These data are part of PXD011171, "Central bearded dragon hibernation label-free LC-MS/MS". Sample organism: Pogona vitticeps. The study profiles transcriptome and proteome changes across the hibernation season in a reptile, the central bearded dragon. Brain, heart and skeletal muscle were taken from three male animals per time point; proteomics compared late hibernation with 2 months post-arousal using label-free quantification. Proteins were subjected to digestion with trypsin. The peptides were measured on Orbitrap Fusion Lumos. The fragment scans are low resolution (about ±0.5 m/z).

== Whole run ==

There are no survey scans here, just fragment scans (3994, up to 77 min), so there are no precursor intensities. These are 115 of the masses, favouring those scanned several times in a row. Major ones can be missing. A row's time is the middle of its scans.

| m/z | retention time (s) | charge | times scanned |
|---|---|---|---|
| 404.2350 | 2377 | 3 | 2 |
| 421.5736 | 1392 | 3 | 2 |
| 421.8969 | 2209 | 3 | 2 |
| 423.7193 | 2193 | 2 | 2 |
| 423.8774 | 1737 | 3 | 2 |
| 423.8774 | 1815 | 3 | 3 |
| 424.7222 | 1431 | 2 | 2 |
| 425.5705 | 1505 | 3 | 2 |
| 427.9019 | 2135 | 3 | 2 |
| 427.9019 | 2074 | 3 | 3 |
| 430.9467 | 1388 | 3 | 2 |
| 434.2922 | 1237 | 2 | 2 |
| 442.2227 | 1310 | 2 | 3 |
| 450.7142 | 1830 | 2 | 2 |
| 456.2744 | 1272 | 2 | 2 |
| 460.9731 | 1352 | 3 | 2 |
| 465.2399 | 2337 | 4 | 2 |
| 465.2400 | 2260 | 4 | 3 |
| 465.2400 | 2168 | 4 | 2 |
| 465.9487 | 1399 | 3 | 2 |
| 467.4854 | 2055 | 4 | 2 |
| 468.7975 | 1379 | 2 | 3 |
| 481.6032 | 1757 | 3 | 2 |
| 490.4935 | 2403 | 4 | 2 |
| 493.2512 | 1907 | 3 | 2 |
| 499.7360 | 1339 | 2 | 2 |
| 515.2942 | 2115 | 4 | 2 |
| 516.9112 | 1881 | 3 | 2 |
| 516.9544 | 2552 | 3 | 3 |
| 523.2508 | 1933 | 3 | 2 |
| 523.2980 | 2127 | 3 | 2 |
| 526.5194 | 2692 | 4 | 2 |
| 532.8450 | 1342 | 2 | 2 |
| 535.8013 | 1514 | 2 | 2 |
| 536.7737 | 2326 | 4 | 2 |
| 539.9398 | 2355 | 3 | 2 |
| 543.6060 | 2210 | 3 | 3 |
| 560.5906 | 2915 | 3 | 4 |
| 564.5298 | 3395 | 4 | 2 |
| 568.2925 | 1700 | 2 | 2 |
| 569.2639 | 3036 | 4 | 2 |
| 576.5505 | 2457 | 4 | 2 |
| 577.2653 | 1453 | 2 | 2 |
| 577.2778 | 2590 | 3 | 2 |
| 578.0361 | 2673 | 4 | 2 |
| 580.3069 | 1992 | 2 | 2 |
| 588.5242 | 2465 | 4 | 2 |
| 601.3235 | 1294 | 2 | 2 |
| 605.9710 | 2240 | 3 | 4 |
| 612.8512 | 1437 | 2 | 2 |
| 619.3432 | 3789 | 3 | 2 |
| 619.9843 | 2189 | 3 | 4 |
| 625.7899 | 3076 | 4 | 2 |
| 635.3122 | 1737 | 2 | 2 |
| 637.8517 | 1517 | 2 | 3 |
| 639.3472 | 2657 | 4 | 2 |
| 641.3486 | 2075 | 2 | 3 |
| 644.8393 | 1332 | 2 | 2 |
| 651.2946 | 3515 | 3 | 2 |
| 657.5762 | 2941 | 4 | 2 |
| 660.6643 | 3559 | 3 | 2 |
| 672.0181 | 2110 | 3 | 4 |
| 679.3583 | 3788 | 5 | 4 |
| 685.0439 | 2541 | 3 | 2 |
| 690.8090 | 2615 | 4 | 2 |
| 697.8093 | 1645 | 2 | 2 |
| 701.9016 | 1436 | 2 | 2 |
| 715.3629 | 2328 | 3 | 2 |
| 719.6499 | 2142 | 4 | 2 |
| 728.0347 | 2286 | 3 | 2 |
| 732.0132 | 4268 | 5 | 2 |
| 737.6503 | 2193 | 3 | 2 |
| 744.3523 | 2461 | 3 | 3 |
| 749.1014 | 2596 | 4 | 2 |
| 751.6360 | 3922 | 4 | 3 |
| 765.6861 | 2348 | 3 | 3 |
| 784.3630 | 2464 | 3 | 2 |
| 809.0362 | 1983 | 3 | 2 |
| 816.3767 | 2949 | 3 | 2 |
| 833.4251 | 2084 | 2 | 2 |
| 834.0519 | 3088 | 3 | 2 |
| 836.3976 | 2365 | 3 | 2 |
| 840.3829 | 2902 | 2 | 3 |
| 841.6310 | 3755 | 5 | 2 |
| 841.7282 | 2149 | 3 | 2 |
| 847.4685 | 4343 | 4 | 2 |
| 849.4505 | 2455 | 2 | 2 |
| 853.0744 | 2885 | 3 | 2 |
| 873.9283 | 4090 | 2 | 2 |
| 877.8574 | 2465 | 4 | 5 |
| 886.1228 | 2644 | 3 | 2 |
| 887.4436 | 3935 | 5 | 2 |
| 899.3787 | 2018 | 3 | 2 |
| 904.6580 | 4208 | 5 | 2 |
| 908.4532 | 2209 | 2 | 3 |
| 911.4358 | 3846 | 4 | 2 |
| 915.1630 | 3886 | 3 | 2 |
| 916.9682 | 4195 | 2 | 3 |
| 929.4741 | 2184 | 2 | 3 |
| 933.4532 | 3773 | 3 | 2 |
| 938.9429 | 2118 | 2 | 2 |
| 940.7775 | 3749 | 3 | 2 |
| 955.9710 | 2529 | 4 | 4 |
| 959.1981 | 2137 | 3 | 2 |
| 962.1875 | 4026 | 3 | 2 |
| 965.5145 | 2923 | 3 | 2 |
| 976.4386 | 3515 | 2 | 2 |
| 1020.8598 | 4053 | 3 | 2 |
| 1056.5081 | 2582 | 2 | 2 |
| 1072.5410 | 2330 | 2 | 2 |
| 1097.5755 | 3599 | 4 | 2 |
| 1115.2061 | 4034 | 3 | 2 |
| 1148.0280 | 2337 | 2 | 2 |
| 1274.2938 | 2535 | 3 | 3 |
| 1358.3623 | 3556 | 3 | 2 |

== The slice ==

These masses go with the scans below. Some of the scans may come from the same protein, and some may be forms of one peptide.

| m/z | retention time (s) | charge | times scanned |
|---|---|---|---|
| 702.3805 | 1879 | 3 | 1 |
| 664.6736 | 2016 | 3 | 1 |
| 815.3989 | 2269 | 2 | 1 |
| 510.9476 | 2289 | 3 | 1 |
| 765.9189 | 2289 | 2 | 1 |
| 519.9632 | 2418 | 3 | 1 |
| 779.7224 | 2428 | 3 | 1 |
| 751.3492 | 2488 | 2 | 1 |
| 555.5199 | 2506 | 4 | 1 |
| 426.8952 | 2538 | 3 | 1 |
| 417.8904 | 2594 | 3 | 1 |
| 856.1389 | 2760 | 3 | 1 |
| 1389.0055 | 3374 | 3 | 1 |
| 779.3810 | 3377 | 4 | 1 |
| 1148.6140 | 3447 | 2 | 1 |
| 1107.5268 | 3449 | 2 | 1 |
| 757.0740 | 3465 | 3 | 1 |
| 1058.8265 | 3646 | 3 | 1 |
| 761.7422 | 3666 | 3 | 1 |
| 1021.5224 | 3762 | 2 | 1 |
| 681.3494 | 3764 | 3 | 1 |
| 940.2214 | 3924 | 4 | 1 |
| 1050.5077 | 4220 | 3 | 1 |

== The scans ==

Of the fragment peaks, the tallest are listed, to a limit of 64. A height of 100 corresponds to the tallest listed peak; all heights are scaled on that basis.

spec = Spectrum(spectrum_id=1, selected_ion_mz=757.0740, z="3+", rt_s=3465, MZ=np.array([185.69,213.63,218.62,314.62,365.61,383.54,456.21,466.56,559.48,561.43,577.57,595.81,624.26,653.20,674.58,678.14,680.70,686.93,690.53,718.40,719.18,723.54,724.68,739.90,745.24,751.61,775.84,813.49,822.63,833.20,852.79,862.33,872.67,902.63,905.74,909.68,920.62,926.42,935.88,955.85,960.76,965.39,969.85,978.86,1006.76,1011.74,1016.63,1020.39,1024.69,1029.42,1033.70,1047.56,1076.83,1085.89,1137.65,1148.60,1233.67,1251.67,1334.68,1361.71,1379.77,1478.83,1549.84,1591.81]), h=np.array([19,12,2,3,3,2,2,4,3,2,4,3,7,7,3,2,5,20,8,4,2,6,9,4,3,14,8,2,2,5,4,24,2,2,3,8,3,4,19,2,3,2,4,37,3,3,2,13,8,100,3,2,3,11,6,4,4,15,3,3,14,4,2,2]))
Explained peaks: 466.56 is y4; 723.54 is y6; 822.63 is y7; 909.68 is y8; 1024.69 is y9; 1137.65 is y10; 1251.67 is y11; 1379.77 is y12; 690.53 is y12 2+; 1478.83 is y13; 739.90 is y13 2+; 1549.84 is y14; 775.84 is y14 2+; 833.20 is y15 2+; 978.86 is y18 2+; 1029.42 is y19 2+; 1085.89 is y20 2+; 724.68 is b14 2+; 1006.76 is y9-H2O; 1020.39 is y19-H2O 2+; 1076.83 is y20-H2O 2+; 872.67 is b9-H2O
Likeliest peptide: VLTSFGDAVKNLDSVKETFAK (99%)

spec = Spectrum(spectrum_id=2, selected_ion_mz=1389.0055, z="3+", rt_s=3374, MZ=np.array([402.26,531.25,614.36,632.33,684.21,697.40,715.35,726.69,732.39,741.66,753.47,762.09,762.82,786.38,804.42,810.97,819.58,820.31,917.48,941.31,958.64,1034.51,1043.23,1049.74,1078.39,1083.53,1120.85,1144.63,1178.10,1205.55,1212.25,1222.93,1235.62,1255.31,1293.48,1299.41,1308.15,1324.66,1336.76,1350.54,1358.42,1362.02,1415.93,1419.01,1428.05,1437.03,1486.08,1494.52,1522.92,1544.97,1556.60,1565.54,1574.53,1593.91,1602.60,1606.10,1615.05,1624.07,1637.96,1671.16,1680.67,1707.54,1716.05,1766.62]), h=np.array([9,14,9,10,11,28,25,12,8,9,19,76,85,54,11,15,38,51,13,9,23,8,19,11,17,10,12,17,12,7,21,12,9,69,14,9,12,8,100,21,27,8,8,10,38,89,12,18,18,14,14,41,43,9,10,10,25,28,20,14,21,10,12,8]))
Explained peaks: 697.40 is y6; 726.69 is y13 2+; 1522.92 is y14; 1637.96 is y15; 819.58 is y15 2+; 1043.23 is y20 2+; 1078.39 is y21 2+; 1222.93 is y23 2+; 1324.66 is y25 2+; 1144.63 is b11; 1574.53 is b16; 1336.76 is y12-H2O; 1556.60 is b16-H2O; 941.31 is y18 2+ or b18 2+
Likeliest peptide: M(ox)AEDEVAALVVDNGSGM(ox)C(cam)KAGFAGDDAPRAVFPSIVGRPR (90%)

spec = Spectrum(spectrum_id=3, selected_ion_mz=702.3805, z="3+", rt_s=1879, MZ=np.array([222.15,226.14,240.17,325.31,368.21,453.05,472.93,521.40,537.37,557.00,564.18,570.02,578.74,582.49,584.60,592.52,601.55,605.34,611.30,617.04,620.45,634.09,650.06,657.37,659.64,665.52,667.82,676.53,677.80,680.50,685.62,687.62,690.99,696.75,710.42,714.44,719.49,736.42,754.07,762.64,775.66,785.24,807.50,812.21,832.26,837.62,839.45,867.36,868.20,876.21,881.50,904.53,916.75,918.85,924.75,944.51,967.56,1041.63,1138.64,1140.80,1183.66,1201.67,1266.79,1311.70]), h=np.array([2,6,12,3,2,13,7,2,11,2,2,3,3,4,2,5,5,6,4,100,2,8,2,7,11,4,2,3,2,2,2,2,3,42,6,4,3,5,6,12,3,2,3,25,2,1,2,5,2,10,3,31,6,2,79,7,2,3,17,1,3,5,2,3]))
Explained peaks: 537.37 is y5; 665.52 is y6; 736.42 is y7; 807.50 is y8; 904.53 is y9; 453.05 is y9 2+; 1041.63 is y10; 1138.64 is y11; 570.02 is y11 2+; 1266.79 is y12; 634.09 is y12 2+; 762.64 is y14 2+; 812.21 is y15 2+; 876.21 is y16 2+; 924.75 is y17 2+; 617.04 is y17 3+; 659.64 is y18 3+; 582.49 is b5; 710.42 is b6; 839.45 is b7; 967.56 is b8; 1201.67 is b10; 601.55 is b10 2+; 325.31 is y3-H2O; 719.49 is y7-NH3; 240.17 is b2-H2O; 1183.66 is b10-H2O; 676.53 is b12-H2O 2+; 696.75 is precursor-H2O 3+
Likeliest peptide: EKPQVQEKPHPAAQPPAPR (99%)

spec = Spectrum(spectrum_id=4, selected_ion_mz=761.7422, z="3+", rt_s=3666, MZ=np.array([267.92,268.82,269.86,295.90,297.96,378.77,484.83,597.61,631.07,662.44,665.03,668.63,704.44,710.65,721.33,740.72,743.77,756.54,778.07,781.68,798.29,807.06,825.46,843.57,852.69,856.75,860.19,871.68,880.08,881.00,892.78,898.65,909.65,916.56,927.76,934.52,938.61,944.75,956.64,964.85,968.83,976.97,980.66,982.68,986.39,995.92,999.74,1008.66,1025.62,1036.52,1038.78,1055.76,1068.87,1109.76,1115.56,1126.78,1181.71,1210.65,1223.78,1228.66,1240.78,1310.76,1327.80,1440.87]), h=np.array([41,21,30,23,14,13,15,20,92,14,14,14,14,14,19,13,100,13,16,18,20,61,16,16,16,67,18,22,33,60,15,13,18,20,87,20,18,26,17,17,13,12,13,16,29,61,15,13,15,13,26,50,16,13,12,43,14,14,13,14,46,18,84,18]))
Explained peaks: 743.77 is y7; 856.75 is y8; 927.76 is y9; 1055.76 is y10; 1126.78 is y11; 1240.78 is y12; 1327.80 is y13; 1440.87 is y14; 721.33 is y14 2+; 778.07 is y15 2+; 880.08 is y17 2+; 944.75 is y18 2+; 1068.87 is y20 2+; 843.57 is b7; 956.64 is b8; 1228.66 is b11; 909.65 is y9-H2O; 825.46 is b7-H2O; 938.61 is b8-H2O; 1025.62 is b9-H2O; 1210.65 is b11-H2O
Likeliest peptide: FFTEFGNLSNAQAILGNAKIK (99%)

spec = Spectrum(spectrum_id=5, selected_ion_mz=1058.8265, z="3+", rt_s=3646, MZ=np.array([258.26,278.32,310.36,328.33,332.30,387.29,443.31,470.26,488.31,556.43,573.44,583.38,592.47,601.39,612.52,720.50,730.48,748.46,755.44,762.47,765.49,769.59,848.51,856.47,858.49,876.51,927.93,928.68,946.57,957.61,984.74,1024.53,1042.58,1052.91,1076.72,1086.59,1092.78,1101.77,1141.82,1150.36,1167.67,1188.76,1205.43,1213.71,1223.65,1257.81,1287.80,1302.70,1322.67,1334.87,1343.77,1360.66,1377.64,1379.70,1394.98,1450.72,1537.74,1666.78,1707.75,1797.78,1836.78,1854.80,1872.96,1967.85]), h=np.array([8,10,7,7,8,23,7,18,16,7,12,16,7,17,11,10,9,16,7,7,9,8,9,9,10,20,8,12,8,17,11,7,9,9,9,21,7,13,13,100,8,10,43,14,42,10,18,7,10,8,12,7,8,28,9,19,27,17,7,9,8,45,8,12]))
Explained peaks: 278.32 is y2; 592.47 is y5; 755.44 is y6; 856.47 is y7; 957.61 is y8; 1086.59 is y9; 1223.65 is y10; 612.52 is y10 2+; 1322.67 is y11; 1379.70 is y12; 1450.72 is y13; 1537.74 is y14; 769.59 is y14 2+; 1666.78 is y15; 556.43 is y15 3+; 1797.78 is y16; 1854.80 is y17; 927.93 is y17 2+; 1967.85 is y18; 984.74 is y18 2+; 1101.77 is y20 2+; 1150.36 is y21 2+; 1287.80 is y23 2+; 1394.98 is y25 2+; 258.26 is b2; 387.29 is b3; 488.31 is b4; 601.39 is b5; 748.46 is b6; 876.51 is b7; 1377.64 is b12; 1092.78 is y20-H2O 2+; 1205.43 is y22-H2O 2+; 470.26 is b4-H2O; 583.38 is b5-H2O; 730.48 is b6-H2O; 858.49 is b7-H2O; 1042.58 is b9-H2O; 1302.70 is b11-H2O; 1360.66 is b12-NH3; 1707.75 is b15-NH3; 573.44 is a5; 720.50 is a6; 848.51 is a7; 1052.91 is precursor-H2O 3+
Likeliest peptide: C(cam)PETLFQPSFIGMESAGVHETTYNSIMK (99%)

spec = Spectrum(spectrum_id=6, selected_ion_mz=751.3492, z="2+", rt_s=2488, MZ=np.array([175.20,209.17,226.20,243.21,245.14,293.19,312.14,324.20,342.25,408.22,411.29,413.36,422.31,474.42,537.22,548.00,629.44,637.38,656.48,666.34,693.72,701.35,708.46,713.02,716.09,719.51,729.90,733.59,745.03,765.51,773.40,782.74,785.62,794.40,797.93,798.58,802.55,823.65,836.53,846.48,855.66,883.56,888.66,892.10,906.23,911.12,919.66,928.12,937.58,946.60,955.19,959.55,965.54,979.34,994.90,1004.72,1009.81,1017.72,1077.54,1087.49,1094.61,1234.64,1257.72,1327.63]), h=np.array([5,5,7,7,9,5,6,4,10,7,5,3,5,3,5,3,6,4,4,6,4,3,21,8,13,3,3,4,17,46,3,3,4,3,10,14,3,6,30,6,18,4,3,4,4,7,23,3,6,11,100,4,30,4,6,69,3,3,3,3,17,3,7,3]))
Explained peaks: 175.20 is y1; 312.14 is y2; 411.29 is y3; 708.46 is y6; 765.51 is y7; 836.53 is y8; 965.54 is y9; 1094.61 is y10; 548.00 is y10 2+; 1257.72 is y11; 629.44 is y11 2+; 245.14 is b2; 408.22 is b3; 537.22 is b4; 666.34 is b5; 794.40 is b7; 1327.63 is b12; 1077.54 is y10-NH3
Likeliest peptide: DEYEEAGPSIVHR (99%)

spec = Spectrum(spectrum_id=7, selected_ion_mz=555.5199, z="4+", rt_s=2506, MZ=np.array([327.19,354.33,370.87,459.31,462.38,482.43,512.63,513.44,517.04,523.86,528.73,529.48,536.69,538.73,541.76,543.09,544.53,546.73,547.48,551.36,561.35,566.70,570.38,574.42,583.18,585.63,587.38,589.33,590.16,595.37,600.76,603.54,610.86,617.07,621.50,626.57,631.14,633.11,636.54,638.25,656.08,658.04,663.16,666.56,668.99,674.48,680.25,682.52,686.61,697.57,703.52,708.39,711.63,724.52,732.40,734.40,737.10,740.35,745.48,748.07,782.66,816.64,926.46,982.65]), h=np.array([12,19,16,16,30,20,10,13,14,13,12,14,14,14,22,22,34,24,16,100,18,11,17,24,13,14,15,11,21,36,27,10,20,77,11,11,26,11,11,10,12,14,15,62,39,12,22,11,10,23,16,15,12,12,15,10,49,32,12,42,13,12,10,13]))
Explained peaks: 482.43 is y4; 595.37 is y5; 666.56 is y6; 574.42 is y10 2+; 631.14 is y11 2+; 748.07 is y13 2+; 816.64 is y14 2+; 617.07 is y16 3+; 668.99 is y18 3+; 570.38 is b6-H2O; 551.36 is precursor-H2O 4+
Likeliest peptide: QSGVTDHYALDDNHALHVAR (99%)

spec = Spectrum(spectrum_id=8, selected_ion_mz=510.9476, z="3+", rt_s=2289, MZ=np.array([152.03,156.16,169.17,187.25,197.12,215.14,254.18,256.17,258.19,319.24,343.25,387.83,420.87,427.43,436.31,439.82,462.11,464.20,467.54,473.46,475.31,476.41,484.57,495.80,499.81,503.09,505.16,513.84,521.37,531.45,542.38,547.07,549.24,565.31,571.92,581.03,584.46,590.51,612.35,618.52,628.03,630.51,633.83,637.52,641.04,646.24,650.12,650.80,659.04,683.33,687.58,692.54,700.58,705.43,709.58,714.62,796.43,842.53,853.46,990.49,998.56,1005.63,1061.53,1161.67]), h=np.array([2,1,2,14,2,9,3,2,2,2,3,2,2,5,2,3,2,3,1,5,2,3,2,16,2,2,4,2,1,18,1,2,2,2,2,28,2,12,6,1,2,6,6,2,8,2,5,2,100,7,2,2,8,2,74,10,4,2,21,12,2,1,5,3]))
Explained peaks: 475.31 is y3; 612.35 is y4; 683.33 is y5; 796.43 is y6; 853.46 is y7; 427.43 is y7 2+; 990.49 is y8; 495.80 is y8 2+; 1061.53 is y9; 531.45 is y9 2+; 581.03 is y10 2+; 630.51 is y11 2+; 659.04 is y12 2+; 709.58 is y13 2+; 215.14 is b2; 254.18 is b3-H2O; 187.25 is a2; 343.25 is a4
Likeliest peptide: LTGVVAHGLAHRYH (99%)

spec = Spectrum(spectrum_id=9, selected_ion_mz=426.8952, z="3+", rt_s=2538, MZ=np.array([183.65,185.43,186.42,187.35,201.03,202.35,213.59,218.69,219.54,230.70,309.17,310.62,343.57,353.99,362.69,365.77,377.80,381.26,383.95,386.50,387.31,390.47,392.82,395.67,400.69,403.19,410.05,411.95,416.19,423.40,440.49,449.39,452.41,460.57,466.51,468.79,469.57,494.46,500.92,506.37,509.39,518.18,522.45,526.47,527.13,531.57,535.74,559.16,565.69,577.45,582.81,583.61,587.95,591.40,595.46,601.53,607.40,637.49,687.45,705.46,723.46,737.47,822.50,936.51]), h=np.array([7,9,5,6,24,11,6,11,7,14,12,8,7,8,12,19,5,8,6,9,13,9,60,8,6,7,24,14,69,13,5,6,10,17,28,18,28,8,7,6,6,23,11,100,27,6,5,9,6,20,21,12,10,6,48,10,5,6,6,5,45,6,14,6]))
Explained peaks: 466.51 is y4; 595.46 is y5; 723.46 is y6; 362.69 is y6 2+; 822.50 is y7; 411.95 is y7 2+; 936.51 is y8; 468.79 is y8 2+; 526.47 is y9 2+; 582.81 is y10 2+; 531.57 is b9 2+; 705.46 is y6-H2O; 522.45 is b9-H2O 2+
Likeliest peptide: NLDNVKETFAK (99%)

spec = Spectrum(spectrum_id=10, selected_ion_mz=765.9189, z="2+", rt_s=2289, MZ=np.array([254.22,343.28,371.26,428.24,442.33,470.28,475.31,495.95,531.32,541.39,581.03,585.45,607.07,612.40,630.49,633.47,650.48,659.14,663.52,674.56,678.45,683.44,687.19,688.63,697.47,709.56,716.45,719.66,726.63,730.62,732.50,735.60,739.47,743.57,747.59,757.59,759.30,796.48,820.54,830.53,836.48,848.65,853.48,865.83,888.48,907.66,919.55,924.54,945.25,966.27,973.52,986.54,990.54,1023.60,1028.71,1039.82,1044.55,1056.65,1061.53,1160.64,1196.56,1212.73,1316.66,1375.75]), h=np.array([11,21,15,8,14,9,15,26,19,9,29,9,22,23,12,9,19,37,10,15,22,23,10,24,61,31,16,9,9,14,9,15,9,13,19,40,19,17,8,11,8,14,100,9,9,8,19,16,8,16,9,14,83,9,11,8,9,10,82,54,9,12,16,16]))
The same neutral mass as scan 8, in a different charge state and at about the same time. Shared peaks include scan 8's y8, y8 2+, y9, y9 2+, y10 2+, y11 2+, y12 2+ and y13 2+.
Explained peaks: 475.31 is y3; 612.40 is y4; 683.44 is y5; 796.48 is y6; 853.48 is y7; 990.54 is y8; 495.95 is y8 2+; 1061.53 is y9; 531.32 is y9 2+; 1160.64 is y10; 581.03 is y10 2+; 630.49 is y11 2+; 1316.66 is y12; 659.14 is y12 2+; 709.56 is y13 2+; 371.26 is b4; 470.28 is b5; 541.39 is b6; 678.45 is b7; 735.60 is b8; 848.65 is b9; 919.55 is b10; 1056.65 is b11; 1212.73 is b12; 607.07 is b12 2+; 1375.75 is b13; 836.48 is y7-NH3; 973.52 is y8-NH3; 1044.55 is y9-NH3; 254.22 is b3-H2O; 830.53 is b9-H2O; 343.28 is a4; 442.33 is a5; 820.54 is a9
Likeliest peptide: LTGVVAHGLAHRYH (99%)

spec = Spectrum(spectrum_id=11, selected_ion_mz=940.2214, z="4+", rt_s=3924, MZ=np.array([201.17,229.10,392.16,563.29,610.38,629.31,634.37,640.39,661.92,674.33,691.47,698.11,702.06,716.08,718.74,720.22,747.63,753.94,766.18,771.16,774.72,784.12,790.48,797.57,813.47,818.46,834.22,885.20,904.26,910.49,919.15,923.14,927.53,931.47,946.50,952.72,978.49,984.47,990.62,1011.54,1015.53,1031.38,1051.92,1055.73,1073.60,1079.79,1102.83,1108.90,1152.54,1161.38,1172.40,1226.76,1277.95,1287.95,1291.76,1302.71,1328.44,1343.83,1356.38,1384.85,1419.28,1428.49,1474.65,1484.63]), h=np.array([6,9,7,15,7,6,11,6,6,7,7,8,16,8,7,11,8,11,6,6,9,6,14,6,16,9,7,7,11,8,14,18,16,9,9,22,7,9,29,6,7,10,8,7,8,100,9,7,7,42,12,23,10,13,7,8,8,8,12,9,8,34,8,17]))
Explained peaks: 563.29 is y5; 634.37 is y6; 747.63 is y7; 818.46 is y8; 910.49 is y16 2+; 1031.38 is y19 2+; 1079.79 is y20 2+; 720.22 is y20 3+; 1356.38 is y25 2+; 1384.85 is y26 2+; 1428.49 is y27 2+; 952.72 is y27 3+; 1484.63 is y28 2+; 229.10 is b2; 392.16 is b3; 691.47 is b6; 790.48 is b7; 990.62 is b9; 1015.53 is y10-NH3; 1419.28 is y27-H2O 2+; 674.33 is b6-NH3; 201.17 is a2; 774.72 is y21 3+ or y14 2+; 1161.38 is y21 2+ or y11
Likeliest peptide: DLYANNVLSGGTTMYPGIADRMQKEITALAPSTMK (99%)

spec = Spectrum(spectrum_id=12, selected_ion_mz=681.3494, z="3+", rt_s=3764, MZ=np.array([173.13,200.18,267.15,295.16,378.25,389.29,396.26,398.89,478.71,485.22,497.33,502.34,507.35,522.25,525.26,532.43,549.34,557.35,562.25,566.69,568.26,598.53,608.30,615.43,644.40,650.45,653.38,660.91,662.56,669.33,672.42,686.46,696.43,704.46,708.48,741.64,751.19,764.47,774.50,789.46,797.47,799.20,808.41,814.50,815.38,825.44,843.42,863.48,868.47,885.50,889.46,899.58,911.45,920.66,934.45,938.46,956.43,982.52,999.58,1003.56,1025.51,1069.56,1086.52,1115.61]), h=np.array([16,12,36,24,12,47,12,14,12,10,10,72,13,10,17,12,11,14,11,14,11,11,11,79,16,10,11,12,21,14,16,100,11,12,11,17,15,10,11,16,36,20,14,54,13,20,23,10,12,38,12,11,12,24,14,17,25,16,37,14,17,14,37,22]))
Compared with scan 4, the neutral mass is about 241.18 Da lighter. Shared peaks include scan 4's b7 and b8. Moved by the same mass: scan 4's y7 to 502.34 (y5 here), y8 to 615.43 (y6 here), y9 to 686.46 (y7 here), y10 to 814.50 (y8 here), y11 to 885.50 (y9 here).
Explained peaks: 389.29 is y4; 502.34 is y5; 615.43 is y6; 686.46 is y7; 814.50 is y8; 885.50 is y9; 999.58 is y10; 1086.52 is y11; 295.16 is b2; 396.26 is b3; 525.26 is b4; 672.42 is b5; 843.42 is b7; 956.43 is b8; 522.25 is b9 2+; 200.18 is y2-H2O; 797.47 is y8-NH3; 868.47 is y9-NH3; 982.52 is y10-NH3; 1069.56 is y11-NH3; 378.25 is b3-H2O; 938.46 is b8-H2O; 1025.51 is b9-H2O; 267.15 is a2; 815.38 is y8 isotope
Likeliest peptide: FFTEFGNLSNAQAILGNAK (99%)

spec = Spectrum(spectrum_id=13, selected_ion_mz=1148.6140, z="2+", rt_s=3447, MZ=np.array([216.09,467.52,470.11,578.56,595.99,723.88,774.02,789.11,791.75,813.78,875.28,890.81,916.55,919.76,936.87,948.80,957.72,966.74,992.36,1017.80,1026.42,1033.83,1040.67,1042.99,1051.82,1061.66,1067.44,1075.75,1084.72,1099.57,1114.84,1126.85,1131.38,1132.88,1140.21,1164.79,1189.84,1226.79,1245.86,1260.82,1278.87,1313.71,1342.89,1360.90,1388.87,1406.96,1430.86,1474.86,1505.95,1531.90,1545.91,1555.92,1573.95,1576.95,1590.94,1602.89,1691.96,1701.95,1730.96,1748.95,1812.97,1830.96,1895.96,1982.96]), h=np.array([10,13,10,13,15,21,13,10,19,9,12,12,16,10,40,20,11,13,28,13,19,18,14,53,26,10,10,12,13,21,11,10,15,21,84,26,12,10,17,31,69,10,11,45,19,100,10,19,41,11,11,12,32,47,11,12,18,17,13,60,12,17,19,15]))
Explained peaks: 936.87 is y8; 1051.82 is y9; 1164.79 is y10; 1278.87 is y11; 1406.96 is y12; 1505.95 is y13; 1576.95 is y14; 789.11 is y14 2+; 1691.96 is y15; 1748.95 is y16; 875.28 is y16 2+; 1895.96 is y17; 948.80 is y17 2+; 1982.96 is y18; 992.36 is y18 2+; 1042.99 is y19 2+; 1099.57 is y20 2+; 791.75 is b8; 890.81 is b9; 1132.88 is b11; 1245.86 is b12; 1360.90 is b13; 1474.86 is b14; 1573.95 is b15; 1701.95 is b16; 1830.96 is b17; 966.74 is b18 2+; 1075.75 is b20 2+; 578.56 is y5-NH3; 919.76 is y8-NH3; 1388.87 is y12-H2O; 1114.84 is b11-H2O; 1342.89 is b13-H2O; 1555.92 is b15-H2O; 1812.97 is b17-H2O; 1033.83 is y19-H2O 2+ or y9-H2O
Likeliest peptide: VLTSFGDAVKNLDNVKETFAK (99%)

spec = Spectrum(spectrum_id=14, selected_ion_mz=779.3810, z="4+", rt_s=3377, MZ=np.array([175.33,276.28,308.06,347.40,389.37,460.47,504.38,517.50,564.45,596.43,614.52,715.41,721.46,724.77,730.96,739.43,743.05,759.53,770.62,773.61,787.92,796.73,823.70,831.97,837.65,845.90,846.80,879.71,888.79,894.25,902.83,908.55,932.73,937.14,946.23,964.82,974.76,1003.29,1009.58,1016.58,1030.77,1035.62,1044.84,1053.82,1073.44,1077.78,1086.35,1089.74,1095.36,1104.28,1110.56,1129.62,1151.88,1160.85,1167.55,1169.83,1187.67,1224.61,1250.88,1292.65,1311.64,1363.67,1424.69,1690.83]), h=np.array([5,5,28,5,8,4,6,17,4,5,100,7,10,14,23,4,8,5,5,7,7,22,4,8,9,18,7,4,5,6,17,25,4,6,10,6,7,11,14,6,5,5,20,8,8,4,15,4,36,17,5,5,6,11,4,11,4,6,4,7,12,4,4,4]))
Explained peaks: 175.33 is y1; 347.40 is y3; 460.47 is y4; 517.50 is y5; 614.52 is y6; 308.06 is y6 2+; 908.55 is y8; 1009.58 is y9; 1110.56 is y10; 1167.55 is y11; 1224.61 is y12; 1311.64 is y13; 1424.69 is y14; 276.28 is b2; 389.37 is b3; 504.38 is b4; 773.61 is b6; 1016.58 is b8; 1129.62 is b9; 1292.65 is b10; 739.43 is b12 2+; 796.73 is b13 2+; 1690.83 is b14; 845.90 is b14 2+; 902.83 is b15 2+; 946.23 is b16 2+; 974.76 is b17 2+; 1003.29 is b18 2+; 1053.82 is b19 2+; 1104.28 is b20 2+; 1169.83 is b21 2+; 596.43 is y6-H2O; 759.53 is y7-H2O; 1044.84 is b19-H2O 2+; 1095.36 is b20-H2O 2+; 1160.85 is b21-H2O 2+
Likeliest peptide: C(cam)DIDIRKDLYANNVLSGGTTMYPGIGDR (99%)

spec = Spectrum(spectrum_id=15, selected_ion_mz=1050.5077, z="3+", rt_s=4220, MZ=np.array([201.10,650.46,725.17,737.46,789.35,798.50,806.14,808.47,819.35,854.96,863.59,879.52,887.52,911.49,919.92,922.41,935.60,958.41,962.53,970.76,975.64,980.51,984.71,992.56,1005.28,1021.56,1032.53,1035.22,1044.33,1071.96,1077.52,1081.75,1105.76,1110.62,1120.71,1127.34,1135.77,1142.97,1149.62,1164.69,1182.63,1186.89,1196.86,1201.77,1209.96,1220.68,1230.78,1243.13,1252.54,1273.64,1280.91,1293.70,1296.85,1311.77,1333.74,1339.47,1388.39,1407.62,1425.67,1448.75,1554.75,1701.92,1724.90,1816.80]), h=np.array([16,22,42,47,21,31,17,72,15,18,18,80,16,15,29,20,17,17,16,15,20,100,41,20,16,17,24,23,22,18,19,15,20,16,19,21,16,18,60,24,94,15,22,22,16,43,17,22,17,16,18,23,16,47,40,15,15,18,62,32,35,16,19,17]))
Explained peaks: 650.46 is y6; 737.46 is y7; 808.47 is y8; 879.52 is y9; 980.51 is y10; 1182.63 is y12; 1311.77 is y13; 1425.67 is y14; 1554.75 is y15; 1701.92 is y16; 1816.80 is y17; 887.52 is b7; 1149.62 is b9; 1220.68 is b10; 1333.74 is b11; 1448.75 is b12; 725.17 is b12 2+; 798.50 is b13 2+; 1724.90 is b14; 919.92 is b15 2+; 984.71 is b16 2+; 962.53 is y10-H2O; 1164.69 is y12-H2O; 1388.39 is y25-H2O 2+; 1032.53 is b8-H2O; 975.64 is b16-H2O 2+; 201.10 is a2
Likeliest peptide: DIKEKLC(cam)YVALDFENEMATAASSSSLEK (80%); else DIKEKLC(cam)YVALDFDQEMATAASSSSLEK (15%)
More than one peptide fits the precursor and some of the fragments.

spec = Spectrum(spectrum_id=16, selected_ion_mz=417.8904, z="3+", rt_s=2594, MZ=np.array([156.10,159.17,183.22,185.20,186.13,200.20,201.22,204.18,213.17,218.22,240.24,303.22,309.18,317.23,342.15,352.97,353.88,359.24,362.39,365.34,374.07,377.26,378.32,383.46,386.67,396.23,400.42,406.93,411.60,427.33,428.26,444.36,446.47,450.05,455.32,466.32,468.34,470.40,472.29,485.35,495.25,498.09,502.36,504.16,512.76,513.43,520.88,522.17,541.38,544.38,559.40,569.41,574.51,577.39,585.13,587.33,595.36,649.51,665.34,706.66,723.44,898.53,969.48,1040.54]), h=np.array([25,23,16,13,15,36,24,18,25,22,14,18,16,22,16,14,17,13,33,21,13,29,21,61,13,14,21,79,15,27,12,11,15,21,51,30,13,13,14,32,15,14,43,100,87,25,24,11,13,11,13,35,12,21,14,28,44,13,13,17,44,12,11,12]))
Explained peaks: 218.22 is y2; 365.34 is y3; 183.22 is y3 2+; 466.32 is y4; 595.36 is y5; 723.44 is y6; 362.39 is y6 2+; 455.32 is y8 2+; 512.76 is y9 2+; 569.41 is y10 2+; 444.36 is b8 2+; 200.20 is a2 or y2-H2O
Likeliest peptide: NLDSVKETFAK (99%)

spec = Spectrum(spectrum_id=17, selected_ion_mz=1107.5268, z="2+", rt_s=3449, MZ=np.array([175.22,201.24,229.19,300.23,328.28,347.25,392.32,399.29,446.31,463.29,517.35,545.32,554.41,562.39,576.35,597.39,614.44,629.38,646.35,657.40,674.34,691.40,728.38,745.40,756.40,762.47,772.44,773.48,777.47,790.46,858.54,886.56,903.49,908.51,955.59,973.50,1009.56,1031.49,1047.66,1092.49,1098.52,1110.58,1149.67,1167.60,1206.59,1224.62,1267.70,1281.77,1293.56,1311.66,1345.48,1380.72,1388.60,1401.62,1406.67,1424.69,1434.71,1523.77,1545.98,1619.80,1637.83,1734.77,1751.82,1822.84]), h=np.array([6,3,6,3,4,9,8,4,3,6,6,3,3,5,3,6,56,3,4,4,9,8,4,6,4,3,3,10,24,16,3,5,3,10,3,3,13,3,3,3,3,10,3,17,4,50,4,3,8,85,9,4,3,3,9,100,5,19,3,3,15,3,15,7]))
Relative to scan 14, the neutral mass is about 900.46 Da lighter. Shared peaks include that scan's y6, y8, y9, y10, y11, y12, y13 and y14. Moved by the same mass: that scan's b9 to 229.19 (b2 here), b10 to 392.32 (b3 here), b14 to 790.46 (b7 here).
Explained peaks: 175.22 is y1; 347.25 is y3; 517.35 is y5; 614.44 is y6; 777.47 is y7; 908.51 is y8; 1009.56 is y9; 1110.58 is y10; 1167.60 is y11; 1224.62 is y12; 1311.66 is y13; 1424.69 is y14; 1523.77 is y15; 1637.83 is y16; 1751.82 is y17; 1822.84 is y18; 229.19 is b2; 392.32 is b3; 463.29 is b4; 691.40 is b6; 790.46 is b7; 903.49 is b8; 1047.66 is b10; 597.39 is y6-NH3; 1092.49 is y10-H2O; 1149.67 is y11-H2O; 1206.59 is y12-H2O; 1293.56 is y13-H2O; 1406.67 is y14-H2O; 1619.80 is y16-H2O; 674.34 is b6-NH3; 772.44 is b7-H2O; 773.48 is b7-NH3; 886.56 is b8-NH3; 973.50 is b9-NH3; 201.24 is a2; 1098.52 is precursor-H2O 2+
Likeliest peptide: DLYANNVLSGGTTMYPGIGDR (99%)

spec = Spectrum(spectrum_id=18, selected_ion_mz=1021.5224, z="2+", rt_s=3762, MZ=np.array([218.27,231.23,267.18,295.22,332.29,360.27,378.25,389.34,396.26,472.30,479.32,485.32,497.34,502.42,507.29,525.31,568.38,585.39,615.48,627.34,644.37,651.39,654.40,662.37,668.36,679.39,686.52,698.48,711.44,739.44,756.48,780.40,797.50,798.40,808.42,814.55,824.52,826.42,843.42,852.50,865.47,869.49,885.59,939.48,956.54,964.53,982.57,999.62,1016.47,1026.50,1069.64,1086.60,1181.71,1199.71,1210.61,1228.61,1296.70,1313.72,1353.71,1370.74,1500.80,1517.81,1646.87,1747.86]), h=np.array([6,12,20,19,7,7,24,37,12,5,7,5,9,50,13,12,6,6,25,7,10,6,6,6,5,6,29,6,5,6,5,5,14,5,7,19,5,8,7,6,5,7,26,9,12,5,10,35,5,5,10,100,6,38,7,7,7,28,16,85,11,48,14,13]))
The same neutral mass as scan 12, in a different charge state and at about the same time. Shared peaks include that scan's y4, y5, y6, y7, y8, y9, y10 and y11.
Explained peaks: 218.27 is y2; 332.29 is y3; 389.34 is y4; 502.42 is y5; 615.48 is y6; 686.52 is y7; 814.55 is y8; 885.59 is y9; 999.62 is y10; 1086.60 is y11; 1199.71 is y12; 1313.72 is y13; 1370.74 is y14; 1517.81 is y15; 1646.87 is y16; 1747.86 is y17; 295.22 is b2; 396.26 is b3; 525.31 is b4; 843.42 is b7; 956.54 is b8; 1228.61 is b11; 485.32 is y5-NH3; 797.50 is y8-NH3; 982.57 is y10-NH3; 1069.64 is y11-NH3; 1181.71 is y12-H2O; 1296.70 is y13-NH3; 1353.71 is y14-NH3; 1500.80 is y15-NH3; 865.47 is y17-H2O 2+; 378.25 is b3-H2O; 507.29 is b4-H2O; 654.40 is b5-H2O; 711.44 is b6-H2O; 826.42 is b7-NH3; 939.48 is b8-NH3; 1026.50 is b9-NH3; 1210.61 is b11-H2O; 267.18 is a2; 497.34 is a4; 644.37 is a5; 798.40 is y8-NH3 isotope
Likeliest peptide: FFTEFGNLSNAQAILGNAK (99%)

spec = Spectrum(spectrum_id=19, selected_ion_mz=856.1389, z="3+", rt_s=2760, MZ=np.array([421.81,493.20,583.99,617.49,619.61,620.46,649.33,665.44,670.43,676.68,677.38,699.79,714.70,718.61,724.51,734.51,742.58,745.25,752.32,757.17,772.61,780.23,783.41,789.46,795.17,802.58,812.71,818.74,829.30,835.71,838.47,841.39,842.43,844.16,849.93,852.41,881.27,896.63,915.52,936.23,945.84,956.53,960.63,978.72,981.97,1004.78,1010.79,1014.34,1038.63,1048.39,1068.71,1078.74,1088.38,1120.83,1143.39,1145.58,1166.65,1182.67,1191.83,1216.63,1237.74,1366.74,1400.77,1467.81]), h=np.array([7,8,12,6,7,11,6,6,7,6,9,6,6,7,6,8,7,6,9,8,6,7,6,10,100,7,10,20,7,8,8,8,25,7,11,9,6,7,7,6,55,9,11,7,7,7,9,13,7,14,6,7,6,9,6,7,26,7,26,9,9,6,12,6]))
Explained peaks: 617.49 is y5; 842.43 is y7; 421.81 is y7 2+; 956.53 is y8; 1166.65 is y10; 583.99 is y10 2+; 1237.74 is y11; 619.61 is y11 2+; 1366.74 is y12; 1467.81 is y13; 734.51 is y13 2+; 945.84 is y17 2+; 1014.34 is y18 2+; 1078.74 is y19 2+; 1191.83 is y21 2+; 795.17 is y21 3+; 818.74 is y22 3+; 677.38 is b6; 665.44 is b12 2+; 1400.77 is b13; 838.47 is y15-H2O 2+; 649.33 is a6
Likeliest peptide: IAPEEHPVLLTEAPLNPKANREK (99%)

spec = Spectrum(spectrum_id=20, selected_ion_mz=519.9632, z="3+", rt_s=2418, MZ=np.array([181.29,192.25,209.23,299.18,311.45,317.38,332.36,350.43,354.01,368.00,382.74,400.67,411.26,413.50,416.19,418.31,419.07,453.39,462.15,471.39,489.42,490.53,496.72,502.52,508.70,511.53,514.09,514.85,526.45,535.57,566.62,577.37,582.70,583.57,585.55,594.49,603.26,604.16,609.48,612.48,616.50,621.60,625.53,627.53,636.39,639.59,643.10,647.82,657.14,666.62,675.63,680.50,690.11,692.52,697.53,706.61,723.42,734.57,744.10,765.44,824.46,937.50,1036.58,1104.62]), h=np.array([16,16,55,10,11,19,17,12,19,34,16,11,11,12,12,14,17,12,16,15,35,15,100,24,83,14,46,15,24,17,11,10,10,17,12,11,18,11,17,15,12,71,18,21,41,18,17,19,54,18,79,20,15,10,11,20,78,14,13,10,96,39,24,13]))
Explained peaks: 317.38 is y3; 489.42 is y5; 636.39 is y6; 723.42 is y7; 824.46 is y8; 937.50 is y9; 1036.58 is y10; 675.63 is y13 2+; 744.10 is y14 2+; 496.72 is y14 3+; 209.23 is b2; 311.45 is b6 2+; 734.57 is b7; 368.00 is b7 2+; 418.31 is b8 2+; 462.15 is b9 2+; 535.57 is b10 2+; 657.14 is b13 2+; 706.61 is b14 2+; 299.18 is y3-H2O; 471.39 is y5-H2O or b14 3+; 621.60 is b12 2+ or b6; 514.09 is precursor-H2O 3+; 490.53 is y5 isotope
Likeliest peptide: AHGKKVLTSFGDAVK (99%)

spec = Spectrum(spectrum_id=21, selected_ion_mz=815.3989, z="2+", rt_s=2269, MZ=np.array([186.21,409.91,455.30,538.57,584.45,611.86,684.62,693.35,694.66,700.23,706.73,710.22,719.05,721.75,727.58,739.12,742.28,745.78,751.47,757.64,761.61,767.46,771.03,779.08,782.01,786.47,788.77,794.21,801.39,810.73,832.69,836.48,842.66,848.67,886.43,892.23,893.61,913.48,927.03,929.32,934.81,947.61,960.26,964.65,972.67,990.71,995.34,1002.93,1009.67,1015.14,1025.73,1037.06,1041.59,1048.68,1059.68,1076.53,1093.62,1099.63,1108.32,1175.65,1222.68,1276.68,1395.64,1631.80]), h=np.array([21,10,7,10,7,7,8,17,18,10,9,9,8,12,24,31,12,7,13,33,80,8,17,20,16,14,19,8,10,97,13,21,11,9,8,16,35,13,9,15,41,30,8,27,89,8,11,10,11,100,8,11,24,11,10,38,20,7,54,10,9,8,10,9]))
Compared with scan 6, this peptide measures about 128.10 Da heavier. Recurring here: scan 6's b7. Shifted by that mass: scan 6's y6 to 836.48 (y7 here), y7 to 893.61 (y8 here), y8 to 964.65 (y9 here), y9 to 1093.62 (y10 here), y10 to 1222.68 (y11 here).
Explained peaks: 739.12 is y6; 836.48 is y7; 893.61 is y8; 964.65 is y9; 1093.62 is y10; 1222.68 is y11; 611.86 is y11 2+; 693.35 is y12 2+; 757.64 is y13 2+; 794.21 is b7; 409.91 is y7-H2O 2+; 947.61 is y9-NH3; 1076.53 is y10-NH3; 684.62 is y12-H2O 2+; 960.26 is b9-H2O
Likeliest peptide: DEYEEAGPSIVHRK (99%)

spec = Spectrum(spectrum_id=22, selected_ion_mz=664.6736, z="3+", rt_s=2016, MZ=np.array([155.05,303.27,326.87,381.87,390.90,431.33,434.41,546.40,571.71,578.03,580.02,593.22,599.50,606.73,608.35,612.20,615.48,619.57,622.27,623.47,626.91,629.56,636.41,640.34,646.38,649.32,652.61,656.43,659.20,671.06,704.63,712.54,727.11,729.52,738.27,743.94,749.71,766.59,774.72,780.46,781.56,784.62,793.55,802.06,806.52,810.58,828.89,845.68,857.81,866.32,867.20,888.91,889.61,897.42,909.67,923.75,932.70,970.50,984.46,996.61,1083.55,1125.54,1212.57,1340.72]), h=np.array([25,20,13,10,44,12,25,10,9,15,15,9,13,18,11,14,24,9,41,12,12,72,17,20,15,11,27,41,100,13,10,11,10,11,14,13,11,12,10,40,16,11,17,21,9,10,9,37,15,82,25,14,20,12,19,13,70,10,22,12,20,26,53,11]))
Explained peaks: 606.73 is y12 2+; 671.06 is y13 2+; 932.70 is y18 2+; 622.27 is y18 3+; 652.61 is b6; 996.61 is b10; 866.32 is y17-H2O 2+; 909.67 is b9 or b18 2+
Likeliest peptide: QDPVDPEAGSVPDAIRAVR (35%)

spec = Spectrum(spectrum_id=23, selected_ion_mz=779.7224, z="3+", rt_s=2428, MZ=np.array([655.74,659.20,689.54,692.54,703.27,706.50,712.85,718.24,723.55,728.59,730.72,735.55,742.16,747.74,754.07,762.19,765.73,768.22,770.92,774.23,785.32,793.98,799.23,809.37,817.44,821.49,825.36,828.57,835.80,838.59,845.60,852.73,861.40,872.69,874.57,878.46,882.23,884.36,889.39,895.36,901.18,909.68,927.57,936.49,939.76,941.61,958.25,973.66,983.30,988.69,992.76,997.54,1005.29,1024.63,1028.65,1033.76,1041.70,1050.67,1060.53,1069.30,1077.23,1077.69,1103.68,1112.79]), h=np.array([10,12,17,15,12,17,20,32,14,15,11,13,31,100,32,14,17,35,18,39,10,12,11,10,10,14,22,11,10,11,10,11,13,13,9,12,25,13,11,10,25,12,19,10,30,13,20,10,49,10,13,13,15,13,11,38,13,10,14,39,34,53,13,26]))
Explained peaks: 878.46 is y8; 768.22 is y13 2+; 939.76 is y16 2+; 983.30 is y17 2+; 1033.76 is y18 2+; 1077.23 is y19 2+; 1112.79 is y20 2+; 742.16 is y20 3+; 1060.53 is b10; 838.59 is b15 2+; 882.23 is y15 2+ or b16 2+
Likeliest peptide: LASTSDIDEKENRDTSSSLIR (99%)

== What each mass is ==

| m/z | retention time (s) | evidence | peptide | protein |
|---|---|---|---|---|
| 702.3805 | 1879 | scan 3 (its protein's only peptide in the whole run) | EKPQVQEKPHPAAQPPAPR | ZYX (rests on one peptide) |
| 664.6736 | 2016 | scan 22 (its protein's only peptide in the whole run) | QDPVDPEAGSVPDAIRAVR (only a guess) | LOW QUALITY PROTEIN: uncharacterized protein (A0ABM5FTV9), if the peptide is right (rests on one peptide) |
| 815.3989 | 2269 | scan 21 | DEYEEAGPSIVHRK | a variant or close relative of ACTA1 |
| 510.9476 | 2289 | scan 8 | LTGVVAHGLAHRYH | Hemoglobin subunit beta-1-like (A0A6J0TGC1) (or a close relative) |
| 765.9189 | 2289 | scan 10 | LTGVVAHGLAHRYH | Hemoglobin subunit beta-1-like (A0A6J0TGC1) (or a close relative) |
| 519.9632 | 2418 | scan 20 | AHGKKVLTSFGDAVK | Hemoglobin subunit beta-1-like (A0A6J0TGC1) (or a close relative) |
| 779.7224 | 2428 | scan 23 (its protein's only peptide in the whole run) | LASTSDIDEKENRDTSSSLIR | PPP1R12A (rests on one peptide) |
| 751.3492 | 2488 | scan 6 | DEYEEAGPSIVHR | a variant or close relative of ACTA1 |
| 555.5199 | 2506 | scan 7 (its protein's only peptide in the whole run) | QSGVTDHYALDDNHALHVAR | MCCC2 (rests on one peptide) |
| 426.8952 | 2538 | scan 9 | NLDNVKETFAK | a variant or close relative of Hemoglobin subunit beta-1-like (A0A6J0TGC1) |
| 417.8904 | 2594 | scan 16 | NLDSVKETFAK | Hemoglobin subunit beta-1-like (A0A6J0TGC1) (or a close relative) |
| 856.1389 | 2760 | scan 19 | IAPEEHPVLLTEAPLNPKANREK | a variant or close relative of ACTA1 |
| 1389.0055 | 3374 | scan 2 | M(ox)AEDEVAALVVDNGSGM(ox)C(cam)KAGFAGDDAPRAVFPSIVGRPR | a variant or close relative of ACTA1 |
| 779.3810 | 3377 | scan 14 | C(cam)DIDIRKDLYANNVLSGGTTMYPGIGDR | a variant or close relative of ACTA1 |
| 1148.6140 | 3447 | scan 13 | VLTSFGDAVKNLDNVKETFAK | a variant or close relative of Hemoglobin subunit beta-1-like (A0A6J0TGC1) |
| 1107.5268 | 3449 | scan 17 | DLYANNVLSGGTTMYPGIGDR | a variant or close relative of ACTA1 |
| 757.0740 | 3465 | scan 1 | VLTSFGDAVKNLDSVKETFAK | Hemoglobin subunit beta-1-like (A0A6J0TGC1) (or a close relative) |
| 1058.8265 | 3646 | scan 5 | C(cam)PETLFQPSFIGMESAGVHETTYNSIMK | a variant or close relative of ACTA1 |
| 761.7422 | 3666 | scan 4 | FFTEFGNLSNAQAILGNAKIK | Hemoglobin subunit beta-1-like (A0A6J0TGC1) (or a close relative) |
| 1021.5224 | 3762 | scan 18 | FFTEFGNLSNAQAILGNAK | Hemoglobin subunit beta-1-like (A0A6J0TGC1) (or a close relative) |
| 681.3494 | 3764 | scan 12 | FFTEFGNLSNAQAILGNAK | Hemoglobin subunit beta-1-like (A0A6J0TGC1) (or a close relative) |
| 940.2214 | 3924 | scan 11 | DLYANNVLSGGTTMYPGIADRMQKEITALAPSTMK | a variant or close relative of ACTA1 |
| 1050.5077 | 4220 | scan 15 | DIKEKLC(cam)YVALDFENEMATAASSSSLEK (uncertain) | ACTA1, if the peptide is right |

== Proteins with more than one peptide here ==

- Scans 1, 4, 8, 9, 10, 12, 13, 16, 18 and 20: 8 peptides of Hemoglobin subunit beta-1-like (LOC110078124, A0A6J0TGC1) or of its close relatives.
- Scans 2, 5, 6, 11, 14, 17, 19 and 21: 8 peptides of Actin, alpha skeletal muscle (ACTA1, A0A6J0T852) or of its close relatives. Scan 15 may belong here too.